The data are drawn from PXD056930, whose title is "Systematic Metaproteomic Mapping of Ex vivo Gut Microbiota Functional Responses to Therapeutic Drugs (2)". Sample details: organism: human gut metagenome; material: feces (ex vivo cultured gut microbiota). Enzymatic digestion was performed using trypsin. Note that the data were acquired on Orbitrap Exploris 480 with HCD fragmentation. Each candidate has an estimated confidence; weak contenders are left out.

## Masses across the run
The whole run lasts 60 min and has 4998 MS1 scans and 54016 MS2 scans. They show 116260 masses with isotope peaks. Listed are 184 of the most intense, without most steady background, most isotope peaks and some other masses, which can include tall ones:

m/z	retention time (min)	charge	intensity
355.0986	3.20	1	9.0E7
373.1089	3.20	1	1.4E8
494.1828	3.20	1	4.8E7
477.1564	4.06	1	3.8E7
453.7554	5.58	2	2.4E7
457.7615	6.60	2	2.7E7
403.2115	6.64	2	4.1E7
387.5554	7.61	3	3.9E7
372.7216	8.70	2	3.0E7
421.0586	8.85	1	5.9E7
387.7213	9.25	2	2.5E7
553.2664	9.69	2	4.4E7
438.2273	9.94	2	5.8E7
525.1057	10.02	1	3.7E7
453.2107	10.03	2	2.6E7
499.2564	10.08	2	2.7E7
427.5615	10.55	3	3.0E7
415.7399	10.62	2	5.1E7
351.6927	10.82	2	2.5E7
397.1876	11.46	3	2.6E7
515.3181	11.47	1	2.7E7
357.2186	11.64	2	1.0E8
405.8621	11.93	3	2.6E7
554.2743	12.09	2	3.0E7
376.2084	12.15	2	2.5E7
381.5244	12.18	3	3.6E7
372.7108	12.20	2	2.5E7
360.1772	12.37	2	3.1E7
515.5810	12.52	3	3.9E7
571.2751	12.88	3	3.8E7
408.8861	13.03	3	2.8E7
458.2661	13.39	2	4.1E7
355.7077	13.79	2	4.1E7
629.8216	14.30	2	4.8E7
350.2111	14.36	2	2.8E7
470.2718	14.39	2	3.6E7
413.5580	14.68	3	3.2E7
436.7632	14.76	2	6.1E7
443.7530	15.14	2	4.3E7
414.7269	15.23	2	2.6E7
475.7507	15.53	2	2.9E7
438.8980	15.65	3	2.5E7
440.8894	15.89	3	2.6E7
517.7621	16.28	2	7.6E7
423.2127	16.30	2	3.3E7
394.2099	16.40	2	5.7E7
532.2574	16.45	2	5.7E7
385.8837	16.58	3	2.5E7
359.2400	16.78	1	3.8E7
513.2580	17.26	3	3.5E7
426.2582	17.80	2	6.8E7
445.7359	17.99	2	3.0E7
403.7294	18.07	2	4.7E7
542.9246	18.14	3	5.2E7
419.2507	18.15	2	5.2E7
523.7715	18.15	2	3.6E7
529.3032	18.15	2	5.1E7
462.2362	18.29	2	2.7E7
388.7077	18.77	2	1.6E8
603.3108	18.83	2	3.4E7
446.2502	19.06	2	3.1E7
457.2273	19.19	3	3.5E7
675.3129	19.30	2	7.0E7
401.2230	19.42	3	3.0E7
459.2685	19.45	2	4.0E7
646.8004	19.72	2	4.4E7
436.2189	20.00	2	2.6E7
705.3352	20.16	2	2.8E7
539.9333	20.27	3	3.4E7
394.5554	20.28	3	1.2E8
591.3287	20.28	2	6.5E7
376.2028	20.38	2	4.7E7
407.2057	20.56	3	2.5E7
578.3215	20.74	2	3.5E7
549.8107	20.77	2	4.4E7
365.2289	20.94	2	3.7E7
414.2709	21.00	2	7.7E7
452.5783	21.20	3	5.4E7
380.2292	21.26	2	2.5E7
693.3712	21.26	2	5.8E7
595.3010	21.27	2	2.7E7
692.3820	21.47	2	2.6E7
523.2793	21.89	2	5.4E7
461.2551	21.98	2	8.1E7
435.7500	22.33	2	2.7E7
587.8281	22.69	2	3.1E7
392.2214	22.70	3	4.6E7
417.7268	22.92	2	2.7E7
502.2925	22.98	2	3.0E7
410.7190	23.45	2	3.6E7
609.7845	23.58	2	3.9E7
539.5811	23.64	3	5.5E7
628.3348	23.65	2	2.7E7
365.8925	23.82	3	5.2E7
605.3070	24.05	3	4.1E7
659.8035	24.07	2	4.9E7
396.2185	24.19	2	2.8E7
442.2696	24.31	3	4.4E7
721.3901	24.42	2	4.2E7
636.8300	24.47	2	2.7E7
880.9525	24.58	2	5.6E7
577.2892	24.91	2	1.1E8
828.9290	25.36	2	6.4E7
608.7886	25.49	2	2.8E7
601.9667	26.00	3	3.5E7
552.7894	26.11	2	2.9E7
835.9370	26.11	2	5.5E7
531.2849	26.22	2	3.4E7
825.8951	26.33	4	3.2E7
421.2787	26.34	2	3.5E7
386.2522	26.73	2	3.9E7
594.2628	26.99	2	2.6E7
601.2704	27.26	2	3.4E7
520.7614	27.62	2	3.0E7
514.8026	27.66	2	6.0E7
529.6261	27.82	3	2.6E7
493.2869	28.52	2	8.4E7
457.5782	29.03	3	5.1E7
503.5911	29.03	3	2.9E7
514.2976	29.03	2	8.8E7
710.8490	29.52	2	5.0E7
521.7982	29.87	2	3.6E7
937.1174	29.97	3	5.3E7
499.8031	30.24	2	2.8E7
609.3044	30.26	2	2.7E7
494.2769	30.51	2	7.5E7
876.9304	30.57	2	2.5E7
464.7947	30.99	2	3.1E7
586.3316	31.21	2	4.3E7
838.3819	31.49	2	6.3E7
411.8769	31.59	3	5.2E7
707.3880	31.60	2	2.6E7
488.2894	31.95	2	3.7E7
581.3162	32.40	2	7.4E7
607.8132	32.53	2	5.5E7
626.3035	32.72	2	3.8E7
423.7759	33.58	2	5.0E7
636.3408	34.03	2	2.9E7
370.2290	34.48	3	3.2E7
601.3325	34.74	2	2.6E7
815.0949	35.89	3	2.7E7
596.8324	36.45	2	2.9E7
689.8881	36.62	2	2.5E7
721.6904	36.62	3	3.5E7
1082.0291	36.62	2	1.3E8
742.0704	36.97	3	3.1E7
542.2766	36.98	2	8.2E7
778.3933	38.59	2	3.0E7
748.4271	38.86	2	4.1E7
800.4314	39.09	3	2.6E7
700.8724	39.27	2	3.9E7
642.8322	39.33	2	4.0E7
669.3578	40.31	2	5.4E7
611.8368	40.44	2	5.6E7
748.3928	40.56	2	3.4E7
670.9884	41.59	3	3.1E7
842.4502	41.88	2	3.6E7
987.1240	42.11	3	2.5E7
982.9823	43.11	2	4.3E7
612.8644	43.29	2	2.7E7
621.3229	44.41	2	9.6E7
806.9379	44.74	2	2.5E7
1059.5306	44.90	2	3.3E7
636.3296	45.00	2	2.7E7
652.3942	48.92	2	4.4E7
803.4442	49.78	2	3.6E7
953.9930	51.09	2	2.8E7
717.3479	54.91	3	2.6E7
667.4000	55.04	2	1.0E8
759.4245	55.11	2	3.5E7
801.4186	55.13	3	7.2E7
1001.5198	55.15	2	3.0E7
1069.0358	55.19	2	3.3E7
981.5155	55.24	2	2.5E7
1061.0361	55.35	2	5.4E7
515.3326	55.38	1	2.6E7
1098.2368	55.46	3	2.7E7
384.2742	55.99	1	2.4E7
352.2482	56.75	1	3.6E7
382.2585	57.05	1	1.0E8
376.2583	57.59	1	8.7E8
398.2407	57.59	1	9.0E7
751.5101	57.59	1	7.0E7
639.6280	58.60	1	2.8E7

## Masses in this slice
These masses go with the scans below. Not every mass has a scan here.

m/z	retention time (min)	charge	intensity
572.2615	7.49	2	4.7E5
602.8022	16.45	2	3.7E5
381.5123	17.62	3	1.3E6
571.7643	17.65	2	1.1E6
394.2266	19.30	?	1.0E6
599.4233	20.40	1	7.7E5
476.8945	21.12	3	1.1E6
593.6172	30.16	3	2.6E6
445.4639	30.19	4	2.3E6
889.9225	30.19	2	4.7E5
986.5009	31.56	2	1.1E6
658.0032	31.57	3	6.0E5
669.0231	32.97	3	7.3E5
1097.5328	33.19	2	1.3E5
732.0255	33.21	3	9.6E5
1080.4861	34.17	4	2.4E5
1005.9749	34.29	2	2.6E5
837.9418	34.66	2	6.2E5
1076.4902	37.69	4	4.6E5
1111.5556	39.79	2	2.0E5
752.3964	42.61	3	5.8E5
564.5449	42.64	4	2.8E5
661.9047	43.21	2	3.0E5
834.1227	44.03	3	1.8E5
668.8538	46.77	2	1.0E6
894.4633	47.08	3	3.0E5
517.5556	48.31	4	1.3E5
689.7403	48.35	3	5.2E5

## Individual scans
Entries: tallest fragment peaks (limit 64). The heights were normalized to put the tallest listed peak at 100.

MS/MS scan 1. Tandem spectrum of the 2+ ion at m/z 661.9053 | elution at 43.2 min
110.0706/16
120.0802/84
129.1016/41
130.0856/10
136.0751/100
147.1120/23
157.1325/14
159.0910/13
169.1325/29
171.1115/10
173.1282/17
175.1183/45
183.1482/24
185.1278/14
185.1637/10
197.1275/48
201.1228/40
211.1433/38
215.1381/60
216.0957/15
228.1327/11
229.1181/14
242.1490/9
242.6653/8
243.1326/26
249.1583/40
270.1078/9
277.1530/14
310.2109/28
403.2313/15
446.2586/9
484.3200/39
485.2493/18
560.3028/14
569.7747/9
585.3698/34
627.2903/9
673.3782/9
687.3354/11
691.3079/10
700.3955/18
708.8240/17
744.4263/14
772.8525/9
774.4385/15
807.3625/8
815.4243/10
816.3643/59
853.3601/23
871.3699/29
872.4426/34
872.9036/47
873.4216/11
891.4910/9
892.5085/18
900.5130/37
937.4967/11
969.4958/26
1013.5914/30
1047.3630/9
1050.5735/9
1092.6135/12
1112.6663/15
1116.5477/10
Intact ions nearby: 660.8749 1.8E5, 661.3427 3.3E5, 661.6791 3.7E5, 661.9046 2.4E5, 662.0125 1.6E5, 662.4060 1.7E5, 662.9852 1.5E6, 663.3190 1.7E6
Best candidate: LPVLGVELVGAGAK
Estimated confidence: 90%
Could also be: none in contention
Peak annotations:
- y1-H2O+, 129.1016
- y2-NH3+, 201.1228
- b2+, 211.1433
- y10+, 900.5130
- y11+, 1013.5914
- b3+, 310.2109
- a2+, 183.1482
- y1+, 147.1120
- y12+, 1112.6663
- y5+, 403.2313
- y8+, 744.4263
- y1-NH3+, 130.0856
Probably co-isolated: YIADNNIQLYTINAIDK/3 at m/z 661.35, with b2+ 277.1530, y4+ 446.2586, y5+ 560.3028, y7+ 774.4385, y8+ 937.4967, y9+ 1050.5735

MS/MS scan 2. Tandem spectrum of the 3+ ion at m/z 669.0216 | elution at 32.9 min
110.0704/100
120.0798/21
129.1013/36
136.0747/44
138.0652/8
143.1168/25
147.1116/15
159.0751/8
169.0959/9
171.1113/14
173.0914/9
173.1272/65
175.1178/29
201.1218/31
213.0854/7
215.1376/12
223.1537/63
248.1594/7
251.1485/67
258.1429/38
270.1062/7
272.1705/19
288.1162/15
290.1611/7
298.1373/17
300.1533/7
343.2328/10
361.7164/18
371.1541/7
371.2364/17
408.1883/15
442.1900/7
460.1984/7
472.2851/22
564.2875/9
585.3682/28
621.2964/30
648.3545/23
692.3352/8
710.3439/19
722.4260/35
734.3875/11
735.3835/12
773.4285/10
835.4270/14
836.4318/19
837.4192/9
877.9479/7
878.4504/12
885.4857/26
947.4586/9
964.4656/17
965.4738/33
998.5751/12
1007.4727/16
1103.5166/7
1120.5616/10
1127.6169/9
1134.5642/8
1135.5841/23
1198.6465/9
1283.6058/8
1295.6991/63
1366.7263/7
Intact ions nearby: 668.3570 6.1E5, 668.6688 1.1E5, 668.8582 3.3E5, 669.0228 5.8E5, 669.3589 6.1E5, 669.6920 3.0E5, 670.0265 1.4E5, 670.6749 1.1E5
Best candidate: HLTGETAPAELYHLTPVR
Estimated confidence: 99%
Could also be: none in contention
Peak annotations:
- imm. H, 110.0704
- b2+, 251.1485
- y11+, 1295.6991
- a2+, 223.1537
- imm. Y, 136.0747
- y6+, 722.4260
- b6-H2O+, 621.2964
- y1+, 175.1178
- y5+, 585.3682
- y7+, 885.4857
- y11++, 648.3545
- y4+, 472.2851
- b7+, 710.3439
- y6++, 361.7164
- y3+, 371.2364
- internal PAE, 298.1373
- b10+, 1007.4727
- internal TGE, 288.1162
- y8+, 998.5751
- y16++ isotope, 878.4504
- internal LT, 215.1376
- y13++, 734.3875
- b11+, 1120.5616
- internal AP, 169.0959
- y9+, 1127.6169
- internal TA, 173.0914
- y10+, 1198.6465
- b7-H2O+, 692.3352
- b12+, 1283.6058
- internal TG, 159.0751
- y12+, 1366.7263
- internal TGE-H2O, 270.1062
- y16++, 877.9479

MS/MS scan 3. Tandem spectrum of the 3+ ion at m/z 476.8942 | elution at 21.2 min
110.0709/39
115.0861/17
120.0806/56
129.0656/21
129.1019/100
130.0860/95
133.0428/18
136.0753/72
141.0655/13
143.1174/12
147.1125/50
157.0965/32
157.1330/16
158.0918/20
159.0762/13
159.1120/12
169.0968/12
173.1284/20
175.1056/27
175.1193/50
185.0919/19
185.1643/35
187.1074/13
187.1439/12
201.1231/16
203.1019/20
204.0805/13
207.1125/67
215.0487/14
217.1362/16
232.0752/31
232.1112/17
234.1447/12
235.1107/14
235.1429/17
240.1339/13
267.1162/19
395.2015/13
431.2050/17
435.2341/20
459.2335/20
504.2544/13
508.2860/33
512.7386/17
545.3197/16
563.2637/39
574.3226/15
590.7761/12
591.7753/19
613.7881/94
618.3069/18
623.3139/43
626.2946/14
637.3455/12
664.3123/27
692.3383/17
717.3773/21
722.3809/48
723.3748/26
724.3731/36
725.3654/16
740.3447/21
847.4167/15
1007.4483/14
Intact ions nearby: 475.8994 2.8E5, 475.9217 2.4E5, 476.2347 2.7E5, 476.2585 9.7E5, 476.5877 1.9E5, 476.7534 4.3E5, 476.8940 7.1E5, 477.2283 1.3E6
Best candidate: TTTTC[Carbamidomethyl]SWRPYR
Estimated confidence: 95%
Could also be: none in contention
Peak annotations:
- y9++, 613.7881
- imm. Y, 136.0753
- y1+, 175.1193
- y8++, 563.2637
- a2+, 175.1056
- y10++, 664.3123
- b2+, 203.1019
- y1-NH3+, 158.0918
- y3+, 435.2341
- b2-H2O+, 185.0919
- imm. C(cam), 133.0428
- y7++, 512.7386
- y6-NH3+, 847.4167
- y7-NH3+, 1007.4483
Probably co-isolated: AC[Carbamidomethyl]VDIGYR/2 at m/z 477.23, with b2+ 232.0752, y3+ 395.2015, y4+ 508.2860, y5+ 623.3139, y6+ 722.3809

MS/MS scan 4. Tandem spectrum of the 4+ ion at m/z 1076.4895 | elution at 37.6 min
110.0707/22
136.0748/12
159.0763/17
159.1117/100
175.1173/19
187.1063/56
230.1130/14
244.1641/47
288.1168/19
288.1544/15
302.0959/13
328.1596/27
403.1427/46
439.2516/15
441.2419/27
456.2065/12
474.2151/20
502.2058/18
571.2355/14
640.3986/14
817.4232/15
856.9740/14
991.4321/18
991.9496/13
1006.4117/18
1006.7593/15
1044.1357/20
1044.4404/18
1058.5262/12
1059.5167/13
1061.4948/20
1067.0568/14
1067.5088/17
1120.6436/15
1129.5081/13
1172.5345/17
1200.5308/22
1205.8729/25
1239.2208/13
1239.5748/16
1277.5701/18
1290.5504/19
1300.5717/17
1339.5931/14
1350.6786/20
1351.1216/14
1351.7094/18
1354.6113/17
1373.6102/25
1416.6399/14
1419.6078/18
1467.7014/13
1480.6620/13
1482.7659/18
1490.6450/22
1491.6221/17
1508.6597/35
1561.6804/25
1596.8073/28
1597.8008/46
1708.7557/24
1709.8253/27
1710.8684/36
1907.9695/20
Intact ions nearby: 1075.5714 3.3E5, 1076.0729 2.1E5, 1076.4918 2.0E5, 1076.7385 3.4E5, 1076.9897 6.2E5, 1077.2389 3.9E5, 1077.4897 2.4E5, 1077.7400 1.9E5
Best candidate: SVTGEDVTQEQLGGAMTHNSTSGVAHFAAENDEDC[Carbamidomethyl]LQQIR
Estimated confidence: 90%
Could also be: none in contention
Peak annotations:
- a2+, 159.1117
- b2+, 187.1063
- internal TGED, 403.1427
- y28++, 1508.6597
- y33+++, 1205.8729
- y13+, 1561.6804
- y14+, 1708.7557
- imm. H, 110.0707
- y12+, 1490.6450
- b5+, 474.2151
- y8+, 1061.4948
- y1+, 175.1173
- internal TGE, 288.1168
- y10+, 1290.5504
- y11+, 1419.6078
- b3+, 288.1544
- y6+, 817.4232
- b6-H2O+, 571.2355
- y31+++, 1129.5081
- internal GED, 302.0959
- b5-H2O+, 456.2065

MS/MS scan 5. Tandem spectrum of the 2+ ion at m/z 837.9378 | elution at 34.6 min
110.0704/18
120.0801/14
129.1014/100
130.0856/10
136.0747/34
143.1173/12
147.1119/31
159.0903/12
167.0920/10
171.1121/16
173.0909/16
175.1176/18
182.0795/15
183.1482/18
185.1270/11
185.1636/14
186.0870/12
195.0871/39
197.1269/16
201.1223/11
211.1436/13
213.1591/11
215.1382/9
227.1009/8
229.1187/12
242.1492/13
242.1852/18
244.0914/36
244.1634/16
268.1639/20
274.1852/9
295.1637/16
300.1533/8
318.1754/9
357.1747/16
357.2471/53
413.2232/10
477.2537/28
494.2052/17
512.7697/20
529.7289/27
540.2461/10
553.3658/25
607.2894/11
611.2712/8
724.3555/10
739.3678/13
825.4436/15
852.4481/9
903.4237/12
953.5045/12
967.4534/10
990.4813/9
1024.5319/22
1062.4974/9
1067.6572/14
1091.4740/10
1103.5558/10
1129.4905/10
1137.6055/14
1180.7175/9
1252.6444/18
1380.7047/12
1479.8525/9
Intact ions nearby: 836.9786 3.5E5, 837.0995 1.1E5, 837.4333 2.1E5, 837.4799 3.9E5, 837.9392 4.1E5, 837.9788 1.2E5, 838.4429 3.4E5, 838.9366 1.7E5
Best candidate: ATLKPEGQQALDQLY
Estimated confidence: 99%
Could also be: none in contention
Peak annotations:
- imm. Y, 136.0747
- b9++, 477.2537
- b10+, 1024.5319
- b10++, 512.7697
- b3-H2O+, 268.1639
- b12+, 1252.6444
- internal LDQ, 357.1747
- b2+, 173.0909
- y2+, 295.1637
- y1+, 182.0795
- b8+, 825.4436
- b11+, 1137.6055
- b13+, 1380.7047
- b9+, 953.5045
- b8++, 413.2232
- internal ALD, 300.1533
- internal PEGQQA, 611.2712

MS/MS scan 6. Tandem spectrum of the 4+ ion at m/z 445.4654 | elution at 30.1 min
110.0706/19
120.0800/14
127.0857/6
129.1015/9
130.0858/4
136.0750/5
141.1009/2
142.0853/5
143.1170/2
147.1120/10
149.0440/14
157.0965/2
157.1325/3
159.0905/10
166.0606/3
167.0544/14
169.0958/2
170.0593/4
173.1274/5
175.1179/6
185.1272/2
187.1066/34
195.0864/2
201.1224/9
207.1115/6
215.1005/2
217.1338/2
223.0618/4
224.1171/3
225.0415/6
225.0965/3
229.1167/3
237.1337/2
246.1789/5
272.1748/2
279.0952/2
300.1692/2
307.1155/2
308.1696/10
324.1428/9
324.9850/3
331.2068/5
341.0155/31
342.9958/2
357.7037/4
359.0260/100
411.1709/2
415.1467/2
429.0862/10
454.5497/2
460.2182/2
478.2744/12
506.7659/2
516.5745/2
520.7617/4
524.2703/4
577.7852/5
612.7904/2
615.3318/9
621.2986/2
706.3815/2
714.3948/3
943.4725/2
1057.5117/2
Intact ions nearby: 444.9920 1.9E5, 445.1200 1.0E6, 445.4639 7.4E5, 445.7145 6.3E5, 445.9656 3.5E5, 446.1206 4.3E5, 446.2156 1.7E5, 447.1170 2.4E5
Best candidate: DVWHSPNNDVHFGVR
Estimated confidence: 99%
Could also be: none in contention
Peak annotations:
- a2+, 187.1066
- imm. H, 110.0706
- imm. F, 120.0800
- y4+, 478.2744
- y5++, 308.1696
- imm. W, 159.0905
- y5+, 615.3318
- y1+, 175.1179
- y3+, 331.2068
- y10++, 577.7852
- y6++, 357.7037
- y6+, 714.3948
- y11-NH3++, 612.7904
- b2+, 215.1005
- y11++, 621.2986
- y12+++, 460.2182
- y8+, 943.4725
- y9+, 1057.5117

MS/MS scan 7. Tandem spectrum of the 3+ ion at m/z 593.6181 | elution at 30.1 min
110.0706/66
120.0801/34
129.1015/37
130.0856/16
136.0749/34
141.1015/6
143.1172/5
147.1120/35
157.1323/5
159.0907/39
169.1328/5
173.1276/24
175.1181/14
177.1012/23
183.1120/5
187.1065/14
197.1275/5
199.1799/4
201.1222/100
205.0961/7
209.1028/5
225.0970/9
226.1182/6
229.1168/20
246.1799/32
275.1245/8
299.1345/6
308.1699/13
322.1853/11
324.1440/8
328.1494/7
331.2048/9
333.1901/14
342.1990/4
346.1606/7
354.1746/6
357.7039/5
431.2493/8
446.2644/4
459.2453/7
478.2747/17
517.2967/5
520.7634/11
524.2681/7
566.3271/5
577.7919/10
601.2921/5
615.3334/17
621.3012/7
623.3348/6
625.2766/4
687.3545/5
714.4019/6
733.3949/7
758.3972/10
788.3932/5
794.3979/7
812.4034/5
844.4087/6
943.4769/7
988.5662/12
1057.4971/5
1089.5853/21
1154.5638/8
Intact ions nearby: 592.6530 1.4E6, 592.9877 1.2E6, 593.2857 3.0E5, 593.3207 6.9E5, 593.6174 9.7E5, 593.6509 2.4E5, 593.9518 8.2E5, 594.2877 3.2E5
The same neutral mass as scan 6, at another charge and at about the same time. The peaks in common include scan 6's y3+, y4+, y5+, y5++, y6+, y6++, y8+ and y11++.
Best candidate: DVWHSPNNDVHFGVR
Estimated confidence: 99%
Could also be: none in contention
Peak annotations:
- imm. H, 110.0706
- imm. W, 159.0907
- imm. F, 120.0801
- y4+, 478.2747
- y5+, 615.3334
- a2+, 187.1065
- y1+, 175.1181
- y5++, 308.1699
- y3+, 331.2048
- y10+, 1154.5638
- y11++, 621.3012
- y8+, 943.4769
- internal SPN, 299.1345
- y6+, 714.4019
- y7-NH3+, 812.4034
- y6++, 357.7039
Probably co-isolated: DILAHHPGAQIVYDVK/3 at m/z 592.65, with y1+ 147.1120, b2+ 229.1168, y2+ 246.1799, b3+ 342.1990, y4+ 524.2681, y5+ 623.3348, b6+ 687.3545, y10+ 1089.5853

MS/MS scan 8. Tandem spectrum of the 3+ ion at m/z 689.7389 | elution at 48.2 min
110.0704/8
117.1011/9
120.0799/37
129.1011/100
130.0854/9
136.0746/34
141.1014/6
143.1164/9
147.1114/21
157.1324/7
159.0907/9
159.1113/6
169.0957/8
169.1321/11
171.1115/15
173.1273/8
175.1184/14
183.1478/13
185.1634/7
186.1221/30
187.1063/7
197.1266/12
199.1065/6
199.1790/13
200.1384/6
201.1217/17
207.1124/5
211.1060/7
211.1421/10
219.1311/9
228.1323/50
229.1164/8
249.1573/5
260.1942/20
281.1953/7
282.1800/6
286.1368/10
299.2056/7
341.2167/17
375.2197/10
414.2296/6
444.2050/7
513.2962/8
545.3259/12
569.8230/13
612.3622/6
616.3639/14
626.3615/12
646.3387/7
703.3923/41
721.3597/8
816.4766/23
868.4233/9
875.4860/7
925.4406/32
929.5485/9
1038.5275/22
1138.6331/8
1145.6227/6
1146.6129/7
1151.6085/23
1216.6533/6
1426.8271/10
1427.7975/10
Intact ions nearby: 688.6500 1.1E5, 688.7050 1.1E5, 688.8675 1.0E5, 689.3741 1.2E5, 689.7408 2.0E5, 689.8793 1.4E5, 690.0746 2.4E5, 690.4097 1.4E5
Best candidate: GKLDVKPLATDLLSAGIDLK
Estimated confidence: 99%
Could also be: none in contention
Peak annotations:
- y1-H2O+, 129.1011
- y7+, 703.3923
- b2+, 186.1221
- y8+, 816.4766
- y1+, 147.1114
- y2+, 260.1942
- y6+, 616.3639
- b11++, 569.8230
- b12++, 626.3615
- y5+, 545.3259
- internal GID, 286.1368
- y3+, 375.2197
- y1-NH3+, 130.0854
- y9+, 929.5485
- b5+, 513.2962
- b11+, 1138.6331
- b2-NH3+, 169.0957
- b3+, 299.2056
- b3-H2O+, 281.1953
- y12+, 1216.6533
- y11+, 1145.6227
- b3-H2O++, 141.1014
- b4-NH3++, 199.1065
- b4+, 414.2296
- b3-NH3+, 282.1800

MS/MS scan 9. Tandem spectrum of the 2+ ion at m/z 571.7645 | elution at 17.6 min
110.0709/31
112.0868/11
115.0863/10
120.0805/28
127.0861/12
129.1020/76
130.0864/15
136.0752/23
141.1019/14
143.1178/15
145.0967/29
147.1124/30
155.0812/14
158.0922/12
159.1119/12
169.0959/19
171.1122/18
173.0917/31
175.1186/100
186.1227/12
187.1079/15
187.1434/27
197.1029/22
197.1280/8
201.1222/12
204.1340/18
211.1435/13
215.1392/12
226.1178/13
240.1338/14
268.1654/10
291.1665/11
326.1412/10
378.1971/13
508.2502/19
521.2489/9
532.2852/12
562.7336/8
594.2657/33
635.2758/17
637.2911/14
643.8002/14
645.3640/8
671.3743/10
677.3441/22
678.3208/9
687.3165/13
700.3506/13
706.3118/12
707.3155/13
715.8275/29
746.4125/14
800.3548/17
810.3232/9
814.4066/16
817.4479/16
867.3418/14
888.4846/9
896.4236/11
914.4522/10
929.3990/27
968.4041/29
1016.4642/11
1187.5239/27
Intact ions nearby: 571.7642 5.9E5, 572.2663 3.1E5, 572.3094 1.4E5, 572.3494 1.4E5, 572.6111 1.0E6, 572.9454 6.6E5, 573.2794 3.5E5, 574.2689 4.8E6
Best candidate: GREYEAFDR
Estimated confidence: 99%
Could also be: none in contention
Peak annotations:
- y1+, 175.1186
- b8+, 968.4041
- imm. F, 120.0805
- y7+, 929.3990
- imm. Y, 136.0752
- b2-NH3+, 197.1029
- y4+, 508.2502
- b5+, 635.2758
- y6+, 800.3548
- y5+, 637.2911
- y1-NH3+, 158.0922
- b6+, 706.3118
- imm. R-NH3, 112.0868
- b3-NH3+, 326.1412
- a6+, 678.3208
Probably co-isolated: ATIGSVGNSDHGLESSGK/3 at m/z 572.61, with y1+ 147.1124, b2+ 173.0917, y2+ 204.1340, y3+ 291.1665, y4+ 378.1971, y7+ 677.3441, y8+ 814.4066, y10+ 1016.4642, y12+ 1187.5239

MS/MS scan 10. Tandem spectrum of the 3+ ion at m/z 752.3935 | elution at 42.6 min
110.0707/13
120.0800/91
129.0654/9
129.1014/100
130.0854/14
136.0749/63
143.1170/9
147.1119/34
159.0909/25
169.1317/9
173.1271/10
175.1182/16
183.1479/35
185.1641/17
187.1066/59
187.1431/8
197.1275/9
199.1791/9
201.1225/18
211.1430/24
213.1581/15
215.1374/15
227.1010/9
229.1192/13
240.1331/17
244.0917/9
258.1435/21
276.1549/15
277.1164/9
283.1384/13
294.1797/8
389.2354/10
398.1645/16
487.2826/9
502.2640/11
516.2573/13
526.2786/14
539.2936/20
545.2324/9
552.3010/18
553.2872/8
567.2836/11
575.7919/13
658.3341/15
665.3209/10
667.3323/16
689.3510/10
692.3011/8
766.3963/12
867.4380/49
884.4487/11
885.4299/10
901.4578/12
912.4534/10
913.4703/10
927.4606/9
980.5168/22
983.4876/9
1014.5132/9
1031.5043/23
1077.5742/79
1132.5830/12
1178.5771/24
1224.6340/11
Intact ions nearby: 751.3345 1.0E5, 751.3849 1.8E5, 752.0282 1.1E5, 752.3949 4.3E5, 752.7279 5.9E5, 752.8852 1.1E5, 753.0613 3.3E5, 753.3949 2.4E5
Best candidate: KETKPGQDFFPLTVDYIEK
Estimated confidence: 99%
Could also be: none in contention
Peak annotations:
- y1-H2O+, 129.1014
- imm. F, 120.0800
- y9+, 1077.5742
- imm. Y, 136.0749
- y7+, 867.4380
- internal PL-CO, 183.1479
- y1+, 147.1119
- internal PL, 211.1430
- b10+, 1178.5771
- b9+, 1031.5043
- y8+, 980.5168
- b2+, 258.1435
- y9++, 539.2936
- y4+, 552.3010
- internal TV, 201.1225
- b2-H2O+, 240.1331
- y5+, 667.3323
- internal PGQD, 398.1645
- y2+, 276.1549
- internal LT, 215.1374
- y1-NH3+, 130.0854
- b9++, 516.2573
- internal PGQ, 283.1384
- y6+, 766.3963
- y10+, 1224.6340
- b8+, 884.4487
- internal PLTVDY, 689.3510
- internal TV-CO, 173.1271
- y3+, 389.2354
- internal PGQDF, 545.2324
- internal QD, 244.0917
- internal LT-H2O, 197.1275
- b4+, 487.2826
- internal LT-CO, 187.1431
- internal PGQDFF, 692.3011

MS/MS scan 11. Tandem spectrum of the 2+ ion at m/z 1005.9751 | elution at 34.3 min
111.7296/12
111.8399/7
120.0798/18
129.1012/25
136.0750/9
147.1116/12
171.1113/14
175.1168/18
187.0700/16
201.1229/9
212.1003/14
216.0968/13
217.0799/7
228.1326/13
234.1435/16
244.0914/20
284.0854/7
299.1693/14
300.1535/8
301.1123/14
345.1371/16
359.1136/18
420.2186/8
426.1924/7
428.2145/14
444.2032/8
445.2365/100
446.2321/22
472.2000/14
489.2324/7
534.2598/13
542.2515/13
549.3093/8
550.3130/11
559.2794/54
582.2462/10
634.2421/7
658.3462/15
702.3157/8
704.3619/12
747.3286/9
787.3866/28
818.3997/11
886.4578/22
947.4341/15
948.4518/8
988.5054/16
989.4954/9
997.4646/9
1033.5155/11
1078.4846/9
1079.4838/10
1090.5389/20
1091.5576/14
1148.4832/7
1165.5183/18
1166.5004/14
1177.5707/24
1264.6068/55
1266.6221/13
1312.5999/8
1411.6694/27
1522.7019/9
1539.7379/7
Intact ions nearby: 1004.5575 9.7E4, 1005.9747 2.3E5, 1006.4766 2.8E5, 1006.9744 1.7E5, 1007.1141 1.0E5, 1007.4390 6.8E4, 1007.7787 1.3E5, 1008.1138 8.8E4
Best candidate: IGEGDQFSSGFVDINPNSK
Estimated confidence: 99%
Could also be: none in contention
Peak annotations:
- y4+, 445.2365
- y12+, 1264.6068
- y5+, 559.2794
- y7+, 787.3866
- y13+, 1411.6694
- y1-H2O+, 129.1012
- y11+, 1177.5707
- y8+, 886.4578
- y10+, 1090.5389
- internal DQ, 244.0914
- imm. F, 120.0798
- y2+, 234.1435
- internal GE, 187.0700
- b5+, 472.2000
- internal GDQ, 301.1123
- b2+, 171.1113
- internal NP, 212.1003
- y4-NH3+, 428.2145
- internal IN, 228.1326
- internal DQ-CO, 216.0968
- y5-NH3+, 542.2515
- y1+, 147.1116
- y9+, 1033.5155
- b6-H2O+, 582.2462
- p-NH3++, 997.4646
- y14-NH3+, 1522.7019
- b7+, 747.3286
- a5+, 444.2032
- b3+, 300.1535
- y14+, 1539.7379

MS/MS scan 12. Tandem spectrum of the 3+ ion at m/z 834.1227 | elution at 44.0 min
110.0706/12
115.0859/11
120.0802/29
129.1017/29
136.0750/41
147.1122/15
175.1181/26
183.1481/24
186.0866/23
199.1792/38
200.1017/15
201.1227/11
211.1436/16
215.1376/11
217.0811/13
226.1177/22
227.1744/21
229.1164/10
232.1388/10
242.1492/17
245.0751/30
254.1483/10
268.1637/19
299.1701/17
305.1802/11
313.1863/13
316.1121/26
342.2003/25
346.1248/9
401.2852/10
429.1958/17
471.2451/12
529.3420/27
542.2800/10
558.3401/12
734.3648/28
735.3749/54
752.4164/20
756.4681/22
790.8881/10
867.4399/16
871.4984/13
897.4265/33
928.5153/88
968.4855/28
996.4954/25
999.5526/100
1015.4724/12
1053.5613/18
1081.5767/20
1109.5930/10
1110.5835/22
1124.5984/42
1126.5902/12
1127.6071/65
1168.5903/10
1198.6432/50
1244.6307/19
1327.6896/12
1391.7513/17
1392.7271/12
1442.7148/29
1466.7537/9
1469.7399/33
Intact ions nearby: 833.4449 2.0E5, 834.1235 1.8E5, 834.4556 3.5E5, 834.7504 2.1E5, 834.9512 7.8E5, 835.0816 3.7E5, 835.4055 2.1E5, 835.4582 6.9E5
Best candidate: GALALVERNEAPLGIVYGSDAVASK
Estimated confidence: 90%
Could also be: none in contention
Peak annotations:
- b11+, 1124.5984
- imm. Y, 136.0750
- y9+, 897.4265
- y1-H2O+, 129.1017
- y8+, 734.3648
- y10+, 996.4954
- b10+, 1053.5613
- b14+, 1391.7513
- b3+, 242.1492
- y1+, 147.1122
- b4+, 313.1863
- y3+, 305.1802
Probably co-isolated: LLDEAQAGDNIGALLR/2 at m/z 834.95, with y1+ 175.1181, b2+ 227.1744, b3+ 342.2003, y3+ 401.2852, b4+ 471.2451, y5+ 529.3420, b5+ 542.2800, y7+ 756.4681, y8+ 871.4984, y9+ 928.5153, y10+ 999.5526, y11+ 1127.6071, y12+ 1198.6432, y13+ 1327.6896, y14+ 1442.7148

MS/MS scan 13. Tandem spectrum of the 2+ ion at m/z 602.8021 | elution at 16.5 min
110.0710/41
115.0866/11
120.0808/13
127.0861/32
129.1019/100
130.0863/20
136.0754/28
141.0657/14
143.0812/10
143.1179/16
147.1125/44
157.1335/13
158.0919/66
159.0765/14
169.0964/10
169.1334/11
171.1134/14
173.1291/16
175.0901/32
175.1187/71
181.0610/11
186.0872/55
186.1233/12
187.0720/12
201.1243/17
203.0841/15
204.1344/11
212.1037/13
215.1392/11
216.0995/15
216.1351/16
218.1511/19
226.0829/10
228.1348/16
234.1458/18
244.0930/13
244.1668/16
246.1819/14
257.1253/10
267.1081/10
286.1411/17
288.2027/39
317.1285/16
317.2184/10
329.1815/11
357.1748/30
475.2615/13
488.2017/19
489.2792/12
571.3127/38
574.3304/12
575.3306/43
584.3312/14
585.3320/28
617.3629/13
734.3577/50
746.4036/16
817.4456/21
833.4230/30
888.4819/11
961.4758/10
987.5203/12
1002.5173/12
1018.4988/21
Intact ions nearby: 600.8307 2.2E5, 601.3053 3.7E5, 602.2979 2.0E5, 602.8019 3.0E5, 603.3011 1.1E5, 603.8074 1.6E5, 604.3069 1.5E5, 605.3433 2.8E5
Best candidate: AMNAAETNAIAK
Estimated confidence: 99%
Could also be: none in contention
Peak annotations:
- y1-H2O+, 129.1019
- y1+, 147.1125
- a2+, 175.0901
- y8+, 817.4456
- y1-NH3+, 130.0863
- y2+, 218.1511
- y2-NH3+, 201.1243
- y7+, 746.4036
- b3+, 317.1285
- b2+, 203.0841
- y6+, 617.3629
- y10+, 1002.5173
- y9+, 888.4819

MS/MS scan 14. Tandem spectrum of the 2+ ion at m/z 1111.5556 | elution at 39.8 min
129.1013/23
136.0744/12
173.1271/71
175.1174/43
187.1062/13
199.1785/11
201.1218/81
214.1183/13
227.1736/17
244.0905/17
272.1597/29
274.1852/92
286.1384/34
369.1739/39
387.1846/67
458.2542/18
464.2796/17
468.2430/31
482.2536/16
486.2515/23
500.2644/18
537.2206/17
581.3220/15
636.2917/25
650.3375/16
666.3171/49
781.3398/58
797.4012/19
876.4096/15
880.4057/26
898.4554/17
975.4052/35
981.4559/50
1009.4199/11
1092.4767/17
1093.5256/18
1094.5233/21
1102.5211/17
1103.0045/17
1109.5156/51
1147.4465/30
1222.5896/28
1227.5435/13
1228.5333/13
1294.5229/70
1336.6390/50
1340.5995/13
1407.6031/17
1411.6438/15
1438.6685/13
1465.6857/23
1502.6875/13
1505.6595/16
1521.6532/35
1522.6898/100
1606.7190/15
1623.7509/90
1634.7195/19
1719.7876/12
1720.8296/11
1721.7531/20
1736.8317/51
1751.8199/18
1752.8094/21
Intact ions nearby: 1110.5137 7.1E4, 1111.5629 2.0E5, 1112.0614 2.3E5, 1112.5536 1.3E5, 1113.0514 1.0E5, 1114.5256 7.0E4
Best candidate: TVADVLTGENLQTVDYNDVR
Estimated confidence: 99%
Could also be: none in contention
Peak annotations:
- y13+, 1522.6898
- y2+, 274.1852
- y14+, 1623.7509
- b2+, 201.1218
- a2+, 173.1271
- b4+, 387.1846
- y6+, 781.3398
- y9+, 1109.5156
- y15+, 1736.8317
- y11+, 1336.6390
- y8+, 981.4559
- y5+, 666.3171
- y1+, 175.1174
- b4-H2O+, 369.1739
- internal VAD, 286.1384
- b5-H2O+, 468.2430
- b3+, 272.1597
- y10+, 1222.5896
- y7+, 880.4057
- b5+, 486.2515
- y12+, 1465.6857
- a5+, 458.2542
- y9-NH3+, 1092.4767
- internal EN, 244.0905
- y14-NH3+, 1606.7190
- b6-H2O+, 581.3220
- imm. Y, 136.0744

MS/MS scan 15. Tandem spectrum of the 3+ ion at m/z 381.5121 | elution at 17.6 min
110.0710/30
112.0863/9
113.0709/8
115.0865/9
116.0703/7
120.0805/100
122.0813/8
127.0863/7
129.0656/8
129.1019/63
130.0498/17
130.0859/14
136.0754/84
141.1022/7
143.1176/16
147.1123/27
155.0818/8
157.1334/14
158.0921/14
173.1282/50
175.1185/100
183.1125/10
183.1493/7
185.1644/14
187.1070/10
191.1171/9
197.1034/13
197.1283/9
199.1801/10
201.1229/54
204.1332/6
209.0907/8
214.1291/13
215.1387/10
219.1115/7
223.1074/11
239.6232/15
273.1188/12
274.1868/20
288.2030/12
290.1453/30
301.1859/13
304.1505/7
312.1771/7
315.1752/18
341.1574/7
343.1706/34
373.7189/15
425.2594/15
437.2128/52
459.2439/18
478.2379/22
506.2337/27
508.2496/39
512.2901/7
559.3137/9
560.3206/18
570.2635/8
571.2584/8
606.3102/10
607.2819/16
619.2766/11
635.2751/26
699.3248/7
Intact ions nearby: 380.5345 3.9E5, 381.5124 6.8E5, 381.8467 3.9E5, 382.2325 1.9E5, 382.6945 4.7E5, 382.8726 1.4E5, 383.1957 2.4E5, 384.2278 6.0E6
The same neutral mass as scan 9, at another charge and at about the same time. The peaks in common include scan 9's b5+, y1+ and y4+.
Best candidate: GREYEAFDR
Estimated confidence: 99%
Could also be: none in contention
Peak annotations:
- y1+, 175.1185
- imm. F, 120.0805
- imm. Y, 136.0754
- y3+, 437.2128
- y4+, 508.2496
- b3+, 343.1706
- y2+, 290.1453
- b4+, 506.2337
- b5+, 635.2751
- a4+, 478.2379
- a3+, 315.1752
- a5+, 607.2819
- y1-NH3+, 158.0921
- b2-NH3+, 197.1034
- b2+, 214.1291
- y2-NH3+, 273.1188
- y5-H2O+, 619.2766
- imm. R-NH3, 112.0863
- y3++, 219.1115

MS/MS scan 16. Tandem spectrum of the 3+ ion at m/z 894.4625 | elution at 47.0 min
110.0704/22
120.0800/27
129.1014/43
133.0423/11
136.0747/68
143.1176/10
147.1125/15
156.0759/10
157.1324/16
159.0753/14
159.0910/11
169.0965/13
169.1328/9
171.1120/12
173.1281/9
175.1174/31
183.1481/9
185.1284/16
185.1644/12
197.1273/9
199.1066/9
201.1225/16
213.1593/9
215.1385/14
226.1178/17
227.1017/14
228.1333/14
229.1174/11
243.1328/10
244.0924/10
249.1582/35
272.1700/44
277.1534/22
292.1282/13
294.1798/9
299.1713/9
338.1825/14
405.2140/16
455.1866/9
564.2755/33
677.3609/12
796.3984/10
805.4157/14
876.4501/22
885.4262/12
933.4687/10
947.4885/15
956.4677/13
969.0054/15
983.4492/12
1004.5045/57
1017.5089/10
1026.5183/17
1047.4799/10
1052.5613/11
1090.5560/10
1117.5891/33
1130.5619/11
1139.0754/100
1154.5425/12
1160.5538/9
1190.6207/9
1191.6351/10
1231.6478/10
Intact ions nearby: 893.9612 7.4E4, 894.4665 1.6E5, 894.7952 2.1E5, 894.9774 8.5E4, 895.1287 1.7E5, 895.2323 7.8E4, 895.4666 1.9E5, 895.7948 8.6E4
Best candidate: LYQPQDATTNPSLILGAAQIPEYR and a sodium ion in place of a proton (+21.982 Da), position not fixed by the fragments
Estimated confidence: 90%
Could also be: none in contention
Peak annotations:
- y21++, 1139.0754
- imm. Y, 136.0747
- y9+, 1004.5045
- a2+, 249.1582
- y4+, 564.2755
- y10+, 1117.5891
- y1+, 175.1174
- b2+, 277.1534
- y7+, 876.4501
- y19++, 1026.5183
- internal QP, 226.1178
- b3+, 405.2140
- internal SL, 201.1225
- y8+, 947.4885
- y6+, 805.4157
- y2+, 338.1825
- internal PE, 227.1017
- internal YQ, 292.1282
- internal LG, 171.1120
- y5+, 677.3609
- y21-NH3++, 1130.5619
- internal LG-CO, 143.1176
- y19-H2O++, 1017.5089
- y20++, 1090.5560
- internal PE-CO, 199.1066
- internal SL-CO, 173.1281

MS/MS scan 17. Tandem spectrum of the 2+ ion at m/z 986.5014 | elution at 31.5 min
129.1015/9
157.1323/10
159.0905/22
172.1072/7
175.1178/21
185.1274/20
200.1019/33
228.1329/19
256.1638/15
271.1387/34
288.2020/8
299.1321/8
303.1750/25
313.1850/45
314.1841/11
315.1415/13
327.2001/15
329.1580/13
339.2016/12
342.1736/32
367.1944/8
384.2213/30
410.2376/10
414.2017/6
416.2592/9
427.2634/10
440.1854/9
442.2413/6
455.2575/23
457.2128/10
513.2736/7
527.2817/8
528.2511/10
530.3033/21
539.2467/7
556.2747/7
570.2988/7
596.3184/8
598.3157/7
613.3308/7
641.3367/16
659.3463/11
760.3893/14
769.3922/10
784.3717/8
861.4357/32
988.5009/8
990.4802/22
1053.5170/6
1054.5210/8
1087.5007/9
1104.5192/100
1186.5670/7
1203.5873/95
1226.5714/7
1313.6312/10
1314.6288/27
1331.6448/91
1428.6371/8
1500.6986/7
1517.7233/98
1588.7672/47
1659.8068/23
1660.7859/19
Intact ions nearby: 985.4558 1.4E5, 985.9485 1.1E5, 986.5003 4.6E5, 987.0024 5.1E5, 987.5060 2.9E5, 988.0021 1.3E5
Best candidate: IAQAAWQVNETTENIGAR
Estimated confidence: 99%
Could also be: none in contention
Peak annotations:
- y10+, 1104.5192
- y13+, 1517.7233
- y11+, 1203.5873
- y12+, 1331.6448
- y14+, 1588.7672
- b3+, 313.1850
- internal AQA, 271.1387
- internal AQ, 200.1019
- y8+, 861.4357
- internal QVN, 342.1736
- b4+, 384.2213
- y12-NH3+, 1314.6288
- y3+, 303.1750
- y15+, 1659.8068
- b5+, 455.2575
- y9+, 990.4802
- imm. W, 159.0905
- y1+, 175.1178
- y5+, 530.3033
- b2+, 185.1274
- internal QV, 228.1329
- b6+, 641.3367
- y7+, 760.3893
- internal WQ, 315.1415
- internal AAW, 329.1580
- y6+, 659.3463
- internal WQVN, 528.2511
- a5+, 427.2634
- a2+, 157.1323
- b7+, 769.3922
- b12+, 1313.6312
- internal QAAW, 457.2128
- y4+, 416.2592
- y10-NH3+, 1087.5007
- b4-NH3+, 367.1944
- y13-NH3+, 1500.6986
- y5-NH3+, 513.2736
- internal AQ-CO, 172.1072
- y11-NH3+, 1186.5670

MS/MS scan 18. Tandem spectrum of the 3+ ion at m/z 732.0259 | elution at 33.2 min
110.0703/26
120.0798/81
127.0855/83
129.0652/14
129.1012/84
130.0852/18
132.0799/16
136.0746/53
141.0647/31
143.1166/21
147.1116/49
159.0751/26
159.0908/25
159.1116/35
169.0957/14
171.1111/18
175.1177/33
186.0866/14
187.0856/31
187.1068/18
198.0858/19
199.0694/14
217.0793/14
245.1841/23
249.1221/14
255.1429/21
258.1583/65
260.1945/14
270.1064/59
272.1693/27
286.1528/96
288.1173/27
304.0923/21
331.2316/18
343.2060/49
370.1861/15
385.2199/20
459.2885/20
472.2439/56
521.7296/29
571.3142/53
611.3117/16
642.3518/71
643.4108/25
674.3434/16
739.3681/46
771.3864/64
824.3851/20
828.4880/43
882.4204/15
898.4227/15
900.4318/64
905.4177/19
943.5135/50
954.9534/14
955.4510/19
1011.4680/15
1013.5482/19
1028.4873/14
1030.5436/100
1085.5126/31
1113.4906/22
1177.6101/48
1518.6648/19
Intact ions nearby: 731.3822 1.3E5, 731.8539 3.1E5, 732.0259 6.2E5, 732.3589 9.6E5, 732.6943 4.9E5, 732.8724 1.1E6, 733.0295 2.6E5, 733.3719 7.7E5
Best candidate: VWVYKGDNFGQEEAVEAPR
Estimated confidence: 99%
Could also be: none in contention
Peak annotations:
- b2+, 286.1528
- imm. F, 120.0798
- y6+, 642.3518
- a2+, 258.1583
- y7+, 771.3864
- y8+, 900.4318
- y4+, 472.2439
- imm. Y, 136.0746
- y5+, 571.3142
- y3+, 343.2060
- y1+, 175.1177
- y10+, 1085.5126
- y2+, 272.1693
- imm. W, 159.0908
- internal AV-CO, 143.1166
- y2-NH3+, 255.1429
- b3+, 385.2199
- y14+, 1518.6648
- y17++ isotope, 955.4510
- y16++, 905.4177
- internal AV, 171.1111
- y9-NH3+, 1011.4680
- y8-H2O+, 882.4204
- internal GQ, 186.0866
- internal AP, 169.0957
- y9+, 1028.4873
- y17++, 954.9534

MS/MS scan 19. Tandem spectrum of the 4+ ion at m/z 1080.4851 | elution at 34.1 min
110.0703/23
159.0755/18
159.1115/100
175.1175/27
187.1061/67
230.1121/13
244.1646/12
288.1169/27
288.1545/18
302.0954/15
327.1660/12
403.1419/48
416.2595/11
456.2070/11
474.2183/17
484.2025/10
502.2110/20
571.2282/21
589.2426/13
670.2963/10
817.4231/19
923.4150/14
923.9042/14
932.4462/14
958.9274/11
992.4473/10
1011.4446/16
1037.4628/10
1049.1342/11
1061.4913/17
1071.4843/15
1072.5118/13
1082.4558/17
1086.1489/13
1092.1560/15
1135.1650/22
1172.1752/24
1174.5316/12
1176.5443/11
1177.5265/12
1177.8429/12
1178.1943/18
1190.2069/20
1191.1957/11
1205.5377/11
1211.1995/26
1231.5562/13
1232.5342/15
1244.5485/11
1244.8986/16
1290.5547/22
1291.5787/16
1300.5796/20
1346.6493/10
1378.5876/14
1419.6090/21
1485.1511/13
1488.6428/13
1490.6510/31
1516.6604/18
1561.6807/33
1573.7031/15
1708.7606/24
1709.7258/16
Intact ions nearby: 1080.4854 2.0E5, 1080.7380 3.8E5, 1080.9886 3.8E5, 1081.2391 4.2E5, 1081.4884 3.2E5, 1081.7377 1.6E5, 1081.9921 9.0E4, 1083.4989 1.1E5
Relative to scan 4, this peptide measures about 15.98 Da heavier. Recurring here: scan 4's y1+, y6+, y8+, y10+, y11+, y12+, y13+ and y14+. Shifted by that mass, divided by the ion's charge: scan 4's y28++ to 1516.6604, y33+++ to 1211.1995.
Best candidate: SVTGEDVTQEQLGGAM[Oxidation]THNSTSGVAHFAAENDEDC[Carbamidomethyl]LQQIR
Estimated confidence: 99%
Could also be: none in contention
Peak annotations:
- a2+, 159.1115
- b2+, 187.1061
- internal TGED, 403.1419
- y13+, 1561.6807
- y12+, 1490.6510
- internal TGE, 288.1169
- y1+, 175.1175
- y33+++, 1211.1995
- y14+, 1708.7606
- imm. H, 110.0703
- y10+, 1290.5547
- y11+, 1419.6090
- b6-H2O+, 571.2282
- y6+, 817.4231
- b3+, 288.1545
- internal TG, 159.0755
- y28++, 1516.6604
- b5+, 474.2183
- y8+, 1061.4913
- y23-NH3++, 1291.5787
- y28+++, 1011.4446
- b21-H2O++, 1071.4843
- internal GED, 302.0954
- y15++, 923.4150
- y7+, 932.4462
- internal TQ, 230.1121
- b6+, 589.2426
- y22++, 1231.5562
- b11+, 1174.5316
- b4-H2O+, 327.1660
- y32+++, 1177.5265
- y29+++, 1049.1342
- y3+, 416.2595
- y9+, 1176.5443
- y16++, 958.9274
- b5-H2O+, 456.2070
- b7-H2O+, 670.2963
- y27+++, 992.4473

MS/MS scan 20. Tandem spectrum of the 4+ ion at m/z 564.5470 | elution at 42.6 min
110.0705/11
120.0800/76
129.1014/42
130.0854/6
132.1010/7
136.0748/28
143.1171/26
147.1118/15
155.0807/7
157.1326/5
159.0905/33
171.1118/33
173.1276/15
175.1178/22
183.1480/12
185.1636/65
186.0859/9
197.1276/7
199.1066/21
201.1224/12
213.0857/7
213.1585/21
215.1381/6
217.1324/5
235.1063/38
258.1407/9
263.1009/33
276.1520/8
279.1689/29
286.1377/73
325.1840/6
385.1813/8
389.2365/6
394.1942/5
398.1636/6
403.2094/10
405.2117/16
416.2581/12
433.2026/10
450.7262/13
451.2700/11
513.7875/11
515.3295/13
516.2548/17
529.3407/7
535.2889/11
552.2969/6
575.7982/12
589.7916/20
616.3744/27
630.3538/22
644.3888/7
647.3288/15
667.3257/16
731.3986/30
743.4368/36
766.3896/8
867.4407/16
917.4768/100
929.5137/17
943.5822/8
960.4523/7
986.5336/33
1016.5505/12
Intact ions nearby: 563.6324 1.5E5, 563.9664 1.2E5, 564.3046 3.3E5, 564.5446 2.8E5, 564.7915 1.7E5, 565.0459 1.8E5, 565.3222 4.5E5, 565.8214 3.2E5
Same neutral mass as scan 10, at another charge and at about the same time. Recurring here: that scan's b9++, y1+, y2+, y3+, y4+, y5+, y6+ and y7+.
Best candidate: KETKPGQDFFPLTVDYIEK
Estimated confidence: 99%
Could also be: none in contention
Peak annotations:
- imm. F, 120.0800
- y1-H2O+, 129.1014
- imm. Y, 136.0748
- b10++, 589.7916
- b9++, 516.2548
- y5+, 667.3257
- y7+, 867.4407
- y1+, 147.1118
- b2+, 258.1407
- y2+, 276.1520
- y6+, 766.3896
- y4+, 552.2969
- y1-NH3+, 130.0854
- y3+, 389.2365
Probably co-isolated: IVWDSLGALR/2 at m/z 565.32, with y1+ 175.1178, b2+ 213.1585, y4+ 416.2581, y5+ 529.3407, y6+ 616.3744, y7+ 731.3986, y8+ 917.4768

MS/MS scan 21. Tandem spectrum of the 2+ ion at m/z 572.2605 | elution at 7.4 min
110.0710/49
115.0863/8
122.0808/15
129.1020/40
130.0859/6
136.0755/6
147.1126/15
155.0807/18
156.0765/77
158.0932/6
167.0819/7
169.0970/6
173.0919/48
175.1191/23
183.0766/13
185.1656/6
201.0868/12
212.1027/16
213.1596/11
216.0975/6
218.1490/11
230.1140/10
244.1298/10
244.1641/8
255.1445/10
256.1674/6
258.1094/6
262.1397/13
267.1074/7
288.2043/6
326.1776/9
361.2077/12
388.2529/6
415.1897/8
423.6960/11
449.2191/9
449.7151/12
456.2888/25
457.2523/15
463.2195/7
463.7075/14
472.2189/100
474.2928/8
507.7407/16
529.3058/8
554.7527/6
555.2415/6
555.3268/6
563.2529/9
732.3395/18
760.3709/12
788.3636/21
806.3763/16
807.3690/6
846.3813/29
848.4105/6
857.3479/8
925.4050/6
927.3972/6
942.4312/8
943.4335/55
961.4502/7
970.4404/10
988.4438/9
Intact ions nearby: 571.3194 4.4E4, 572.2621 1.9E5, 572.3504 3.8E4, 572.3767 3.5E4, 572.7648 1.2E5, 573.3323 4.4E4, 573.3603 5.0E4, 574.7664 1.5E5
Best candidate: EAPNYRQEH
Estimated confidence: 80%
Could also be: none in contention
Peak annotations:
- y7++, 472.2189
- y1+, 156.0765
- y7+, 943.4335
- imm. H, 110.0710
- a2+, 173.0919
- y6+, 846.3813
- internal PNYRQE, 788.3636
- y5+, 732.3395
- y8++, 507.7407
- internal PN, 212.1027
- y7-NH3++, 463.7075
- b2-H2O+, 183.0766
- b2+, 201.0868
- y6++, 423.6960
- b8-H2O+, 970.4404
- internal QE-CO, 230.1140
- b8+, 988.4438
- p-H2O++, 563.2529
- y2-H2O+, 267.1074
- y7-H2O++, 463.2195
- imm. Y, 136.0755
- internal AP, 169.0970
- internal QE, 258.1094

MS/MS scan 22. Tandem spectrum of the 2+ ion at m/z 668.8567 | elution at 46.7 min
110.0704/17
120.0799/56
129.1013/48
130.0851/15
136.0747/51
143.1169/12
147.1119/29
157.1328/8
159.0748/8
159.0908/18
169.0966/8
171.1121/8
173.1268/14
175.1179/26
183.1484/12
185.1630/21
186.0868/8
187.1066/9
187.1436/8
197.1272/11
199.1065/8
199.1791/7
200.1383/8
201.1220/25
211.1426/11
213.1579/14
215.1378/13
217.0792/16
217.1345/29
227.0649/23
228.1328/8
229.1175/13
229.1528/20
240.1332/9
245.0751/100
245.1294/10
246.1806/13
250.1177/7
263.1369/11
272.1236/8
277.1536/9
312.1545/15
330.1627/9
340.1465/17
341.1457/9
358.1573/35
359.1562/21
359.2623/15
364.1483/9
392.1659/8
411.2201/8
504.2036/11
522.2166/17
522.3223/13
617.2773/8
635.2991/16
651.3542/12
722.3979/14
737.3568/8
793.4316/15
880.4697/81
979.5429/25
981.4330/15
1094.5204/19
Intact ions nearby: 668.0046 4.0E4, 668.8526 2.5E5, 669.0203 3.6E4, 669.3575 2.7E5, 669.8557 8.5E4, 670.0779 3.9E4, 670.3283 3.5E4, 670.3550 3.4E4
Best candidate: EDLVSAAEYLVK
Estimated confidence: 99%
Could also be: none in contention
Peak annotations:
- b2+, 245.0751
- y8+, 880.4697
- imm. Y, 136.0747
- y1-H2O+, 129.1013
- b3+, 358.1573
- y1+, 147.1119
- internal DL-CO, 201.1220
- y9+, 979.5429
- b2-H2O+, 227.0649
- internal LV-CO, 185.1630
- internal SAAE, 359.1562
- y2-NH3+, 229.1528
- b3-H2O+, 340.1465
- a2+, 217.0792
- y1-NH3+, 130.0851
- y3+, 359.2623
- y7+, 793.4316
- y6+, 722.3979
- internal LV, 213.1579
- y4+, 522.3223
- y2+, 246.1806
- internal DL, 229.1175
- y5+, 651.3542
- internal AEY, 364.1483
- a3+, 330.1627
- internal VS, 187.1066
- internal YL, 277.1536
- internal VS-H2O, 169.0966
- internal SA, 159.0748
- internal AAE, 272.1236

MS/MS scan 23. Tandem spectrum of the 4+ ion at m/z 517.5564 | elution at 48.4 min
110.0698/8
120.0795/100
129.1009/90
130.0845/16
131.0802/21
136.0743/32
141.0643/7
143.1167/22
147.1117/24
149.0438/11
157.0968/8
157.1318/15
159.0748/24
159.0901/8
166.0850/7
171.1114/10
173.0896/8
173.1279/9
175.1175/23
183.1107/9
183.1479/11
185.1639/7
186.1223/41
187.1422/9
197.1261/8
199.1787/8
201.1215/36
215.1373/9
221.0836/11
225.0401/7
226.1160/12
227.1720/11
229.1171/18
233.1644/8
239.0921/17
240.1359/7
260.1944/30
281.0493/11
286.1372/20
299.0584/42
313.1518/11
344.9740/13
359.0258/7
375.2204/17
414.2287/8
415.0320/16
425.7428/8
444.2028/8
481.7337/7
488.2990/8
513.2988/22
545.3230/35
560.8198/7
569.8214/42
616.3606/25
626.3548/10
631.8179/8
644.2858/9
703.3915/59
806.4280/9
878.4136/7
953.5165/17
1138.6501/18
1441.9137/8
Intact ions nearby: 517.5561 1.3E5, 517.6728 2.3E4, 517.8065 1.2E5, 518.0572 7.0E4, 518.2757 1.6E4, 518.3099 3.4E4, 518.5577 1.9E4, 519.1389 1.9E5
The same neutral mass as scan 8, at another charge and at about the same time. The peaks in common include scan 8's b5+, b11++, y1+, y2+, y3+, y5+, y6+ and y7+.
Best candidate: GKLDVKPLATDLLSAGIDLK
Estimated confidence: 99%
Could also be: none in contention
Peak annotations:
- y1-H2O+, 129.1009
- y7+, 703.3915
- b11++, 569.8214
- b2+, 186.1223
- y5+, 545.3230
- y2+, 260.1944
- y6+, 616.3606
- y1+, 147.1117
- b5+, 513.2988
- internal GID, 286.1372
- y3+, 375.2204
- y1-NH3+, 130.0845
- b4+, 414.2287
- y4+, 488.2990
- b11-H2O++, 560.8198

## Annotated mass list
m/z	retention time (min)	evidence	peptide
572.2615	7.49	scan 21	EAPNYRQEH (uncertain)
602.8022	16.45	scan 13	AMNAAETNAIAK
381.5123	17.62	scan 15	GREYEAFDR
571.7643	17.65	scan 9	GREYEAFDR
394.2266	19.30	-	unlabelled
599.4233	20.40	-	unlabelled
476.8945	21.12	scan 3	TTTTC[Carbamidomethyl]SWRPYR
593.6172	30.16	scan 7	DVWHSPNNDVHFGVR
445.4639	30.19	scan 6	DVWHSPNNDVHFGVR
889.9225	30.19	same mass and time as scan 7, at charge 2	DVWHSPNNDVHFGVR
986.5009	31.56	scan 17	IAQAAWQVNETTENIGAR
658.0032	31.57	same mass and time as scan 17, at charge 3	IAQAAWQVNETTENIGAR
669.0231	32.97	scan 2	HLTGETAPAELYHLTPVR
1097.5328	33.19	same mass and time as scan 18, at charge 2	VWVYKGDNFGQEEAVEAPR
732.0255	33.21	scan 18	VWVYKGDNFGQEEAVEAPR
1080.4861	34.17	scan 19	SVTGEDVTQEQLGGAM[Oxidation]THNSTSGVAHFAAENDEDC[Carbamidomethyl]LQQIR
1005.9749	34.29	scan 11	IGEGDQFSSGFVDINPNSK
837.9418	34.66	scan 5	ATLKPEGQQALDQLY
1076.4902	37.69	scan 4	SVTGEDVTQEQLGGAMTHNSTSGVAHFAAENDEDC[Carbamidomethyl]LQQIR
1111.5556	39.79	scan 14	TVADVLTGENLQTVDYNDVR
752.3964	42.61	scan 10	KETKPGQDFFPLTVDYIEK
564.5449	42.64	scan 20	KETKPGQDFFPLTVDYIEK
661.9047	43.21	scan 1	LPVLGVELVGAGAK
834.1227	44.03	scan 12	GALALVERNEAPLGIVYGSDAVASK
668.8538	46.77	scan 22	EDLVSAAEYLVK
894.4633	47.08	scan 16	LYQPQDATTNPSLILGAAQIPEYR, carrying a sodium ion in place of a proton (+21.982 Da) at an undetermined site
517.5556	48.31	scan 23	GKLDVKPLATDLLSAGIDLK
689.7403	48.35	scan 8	GKLDVKPLATDLLSAGIDLK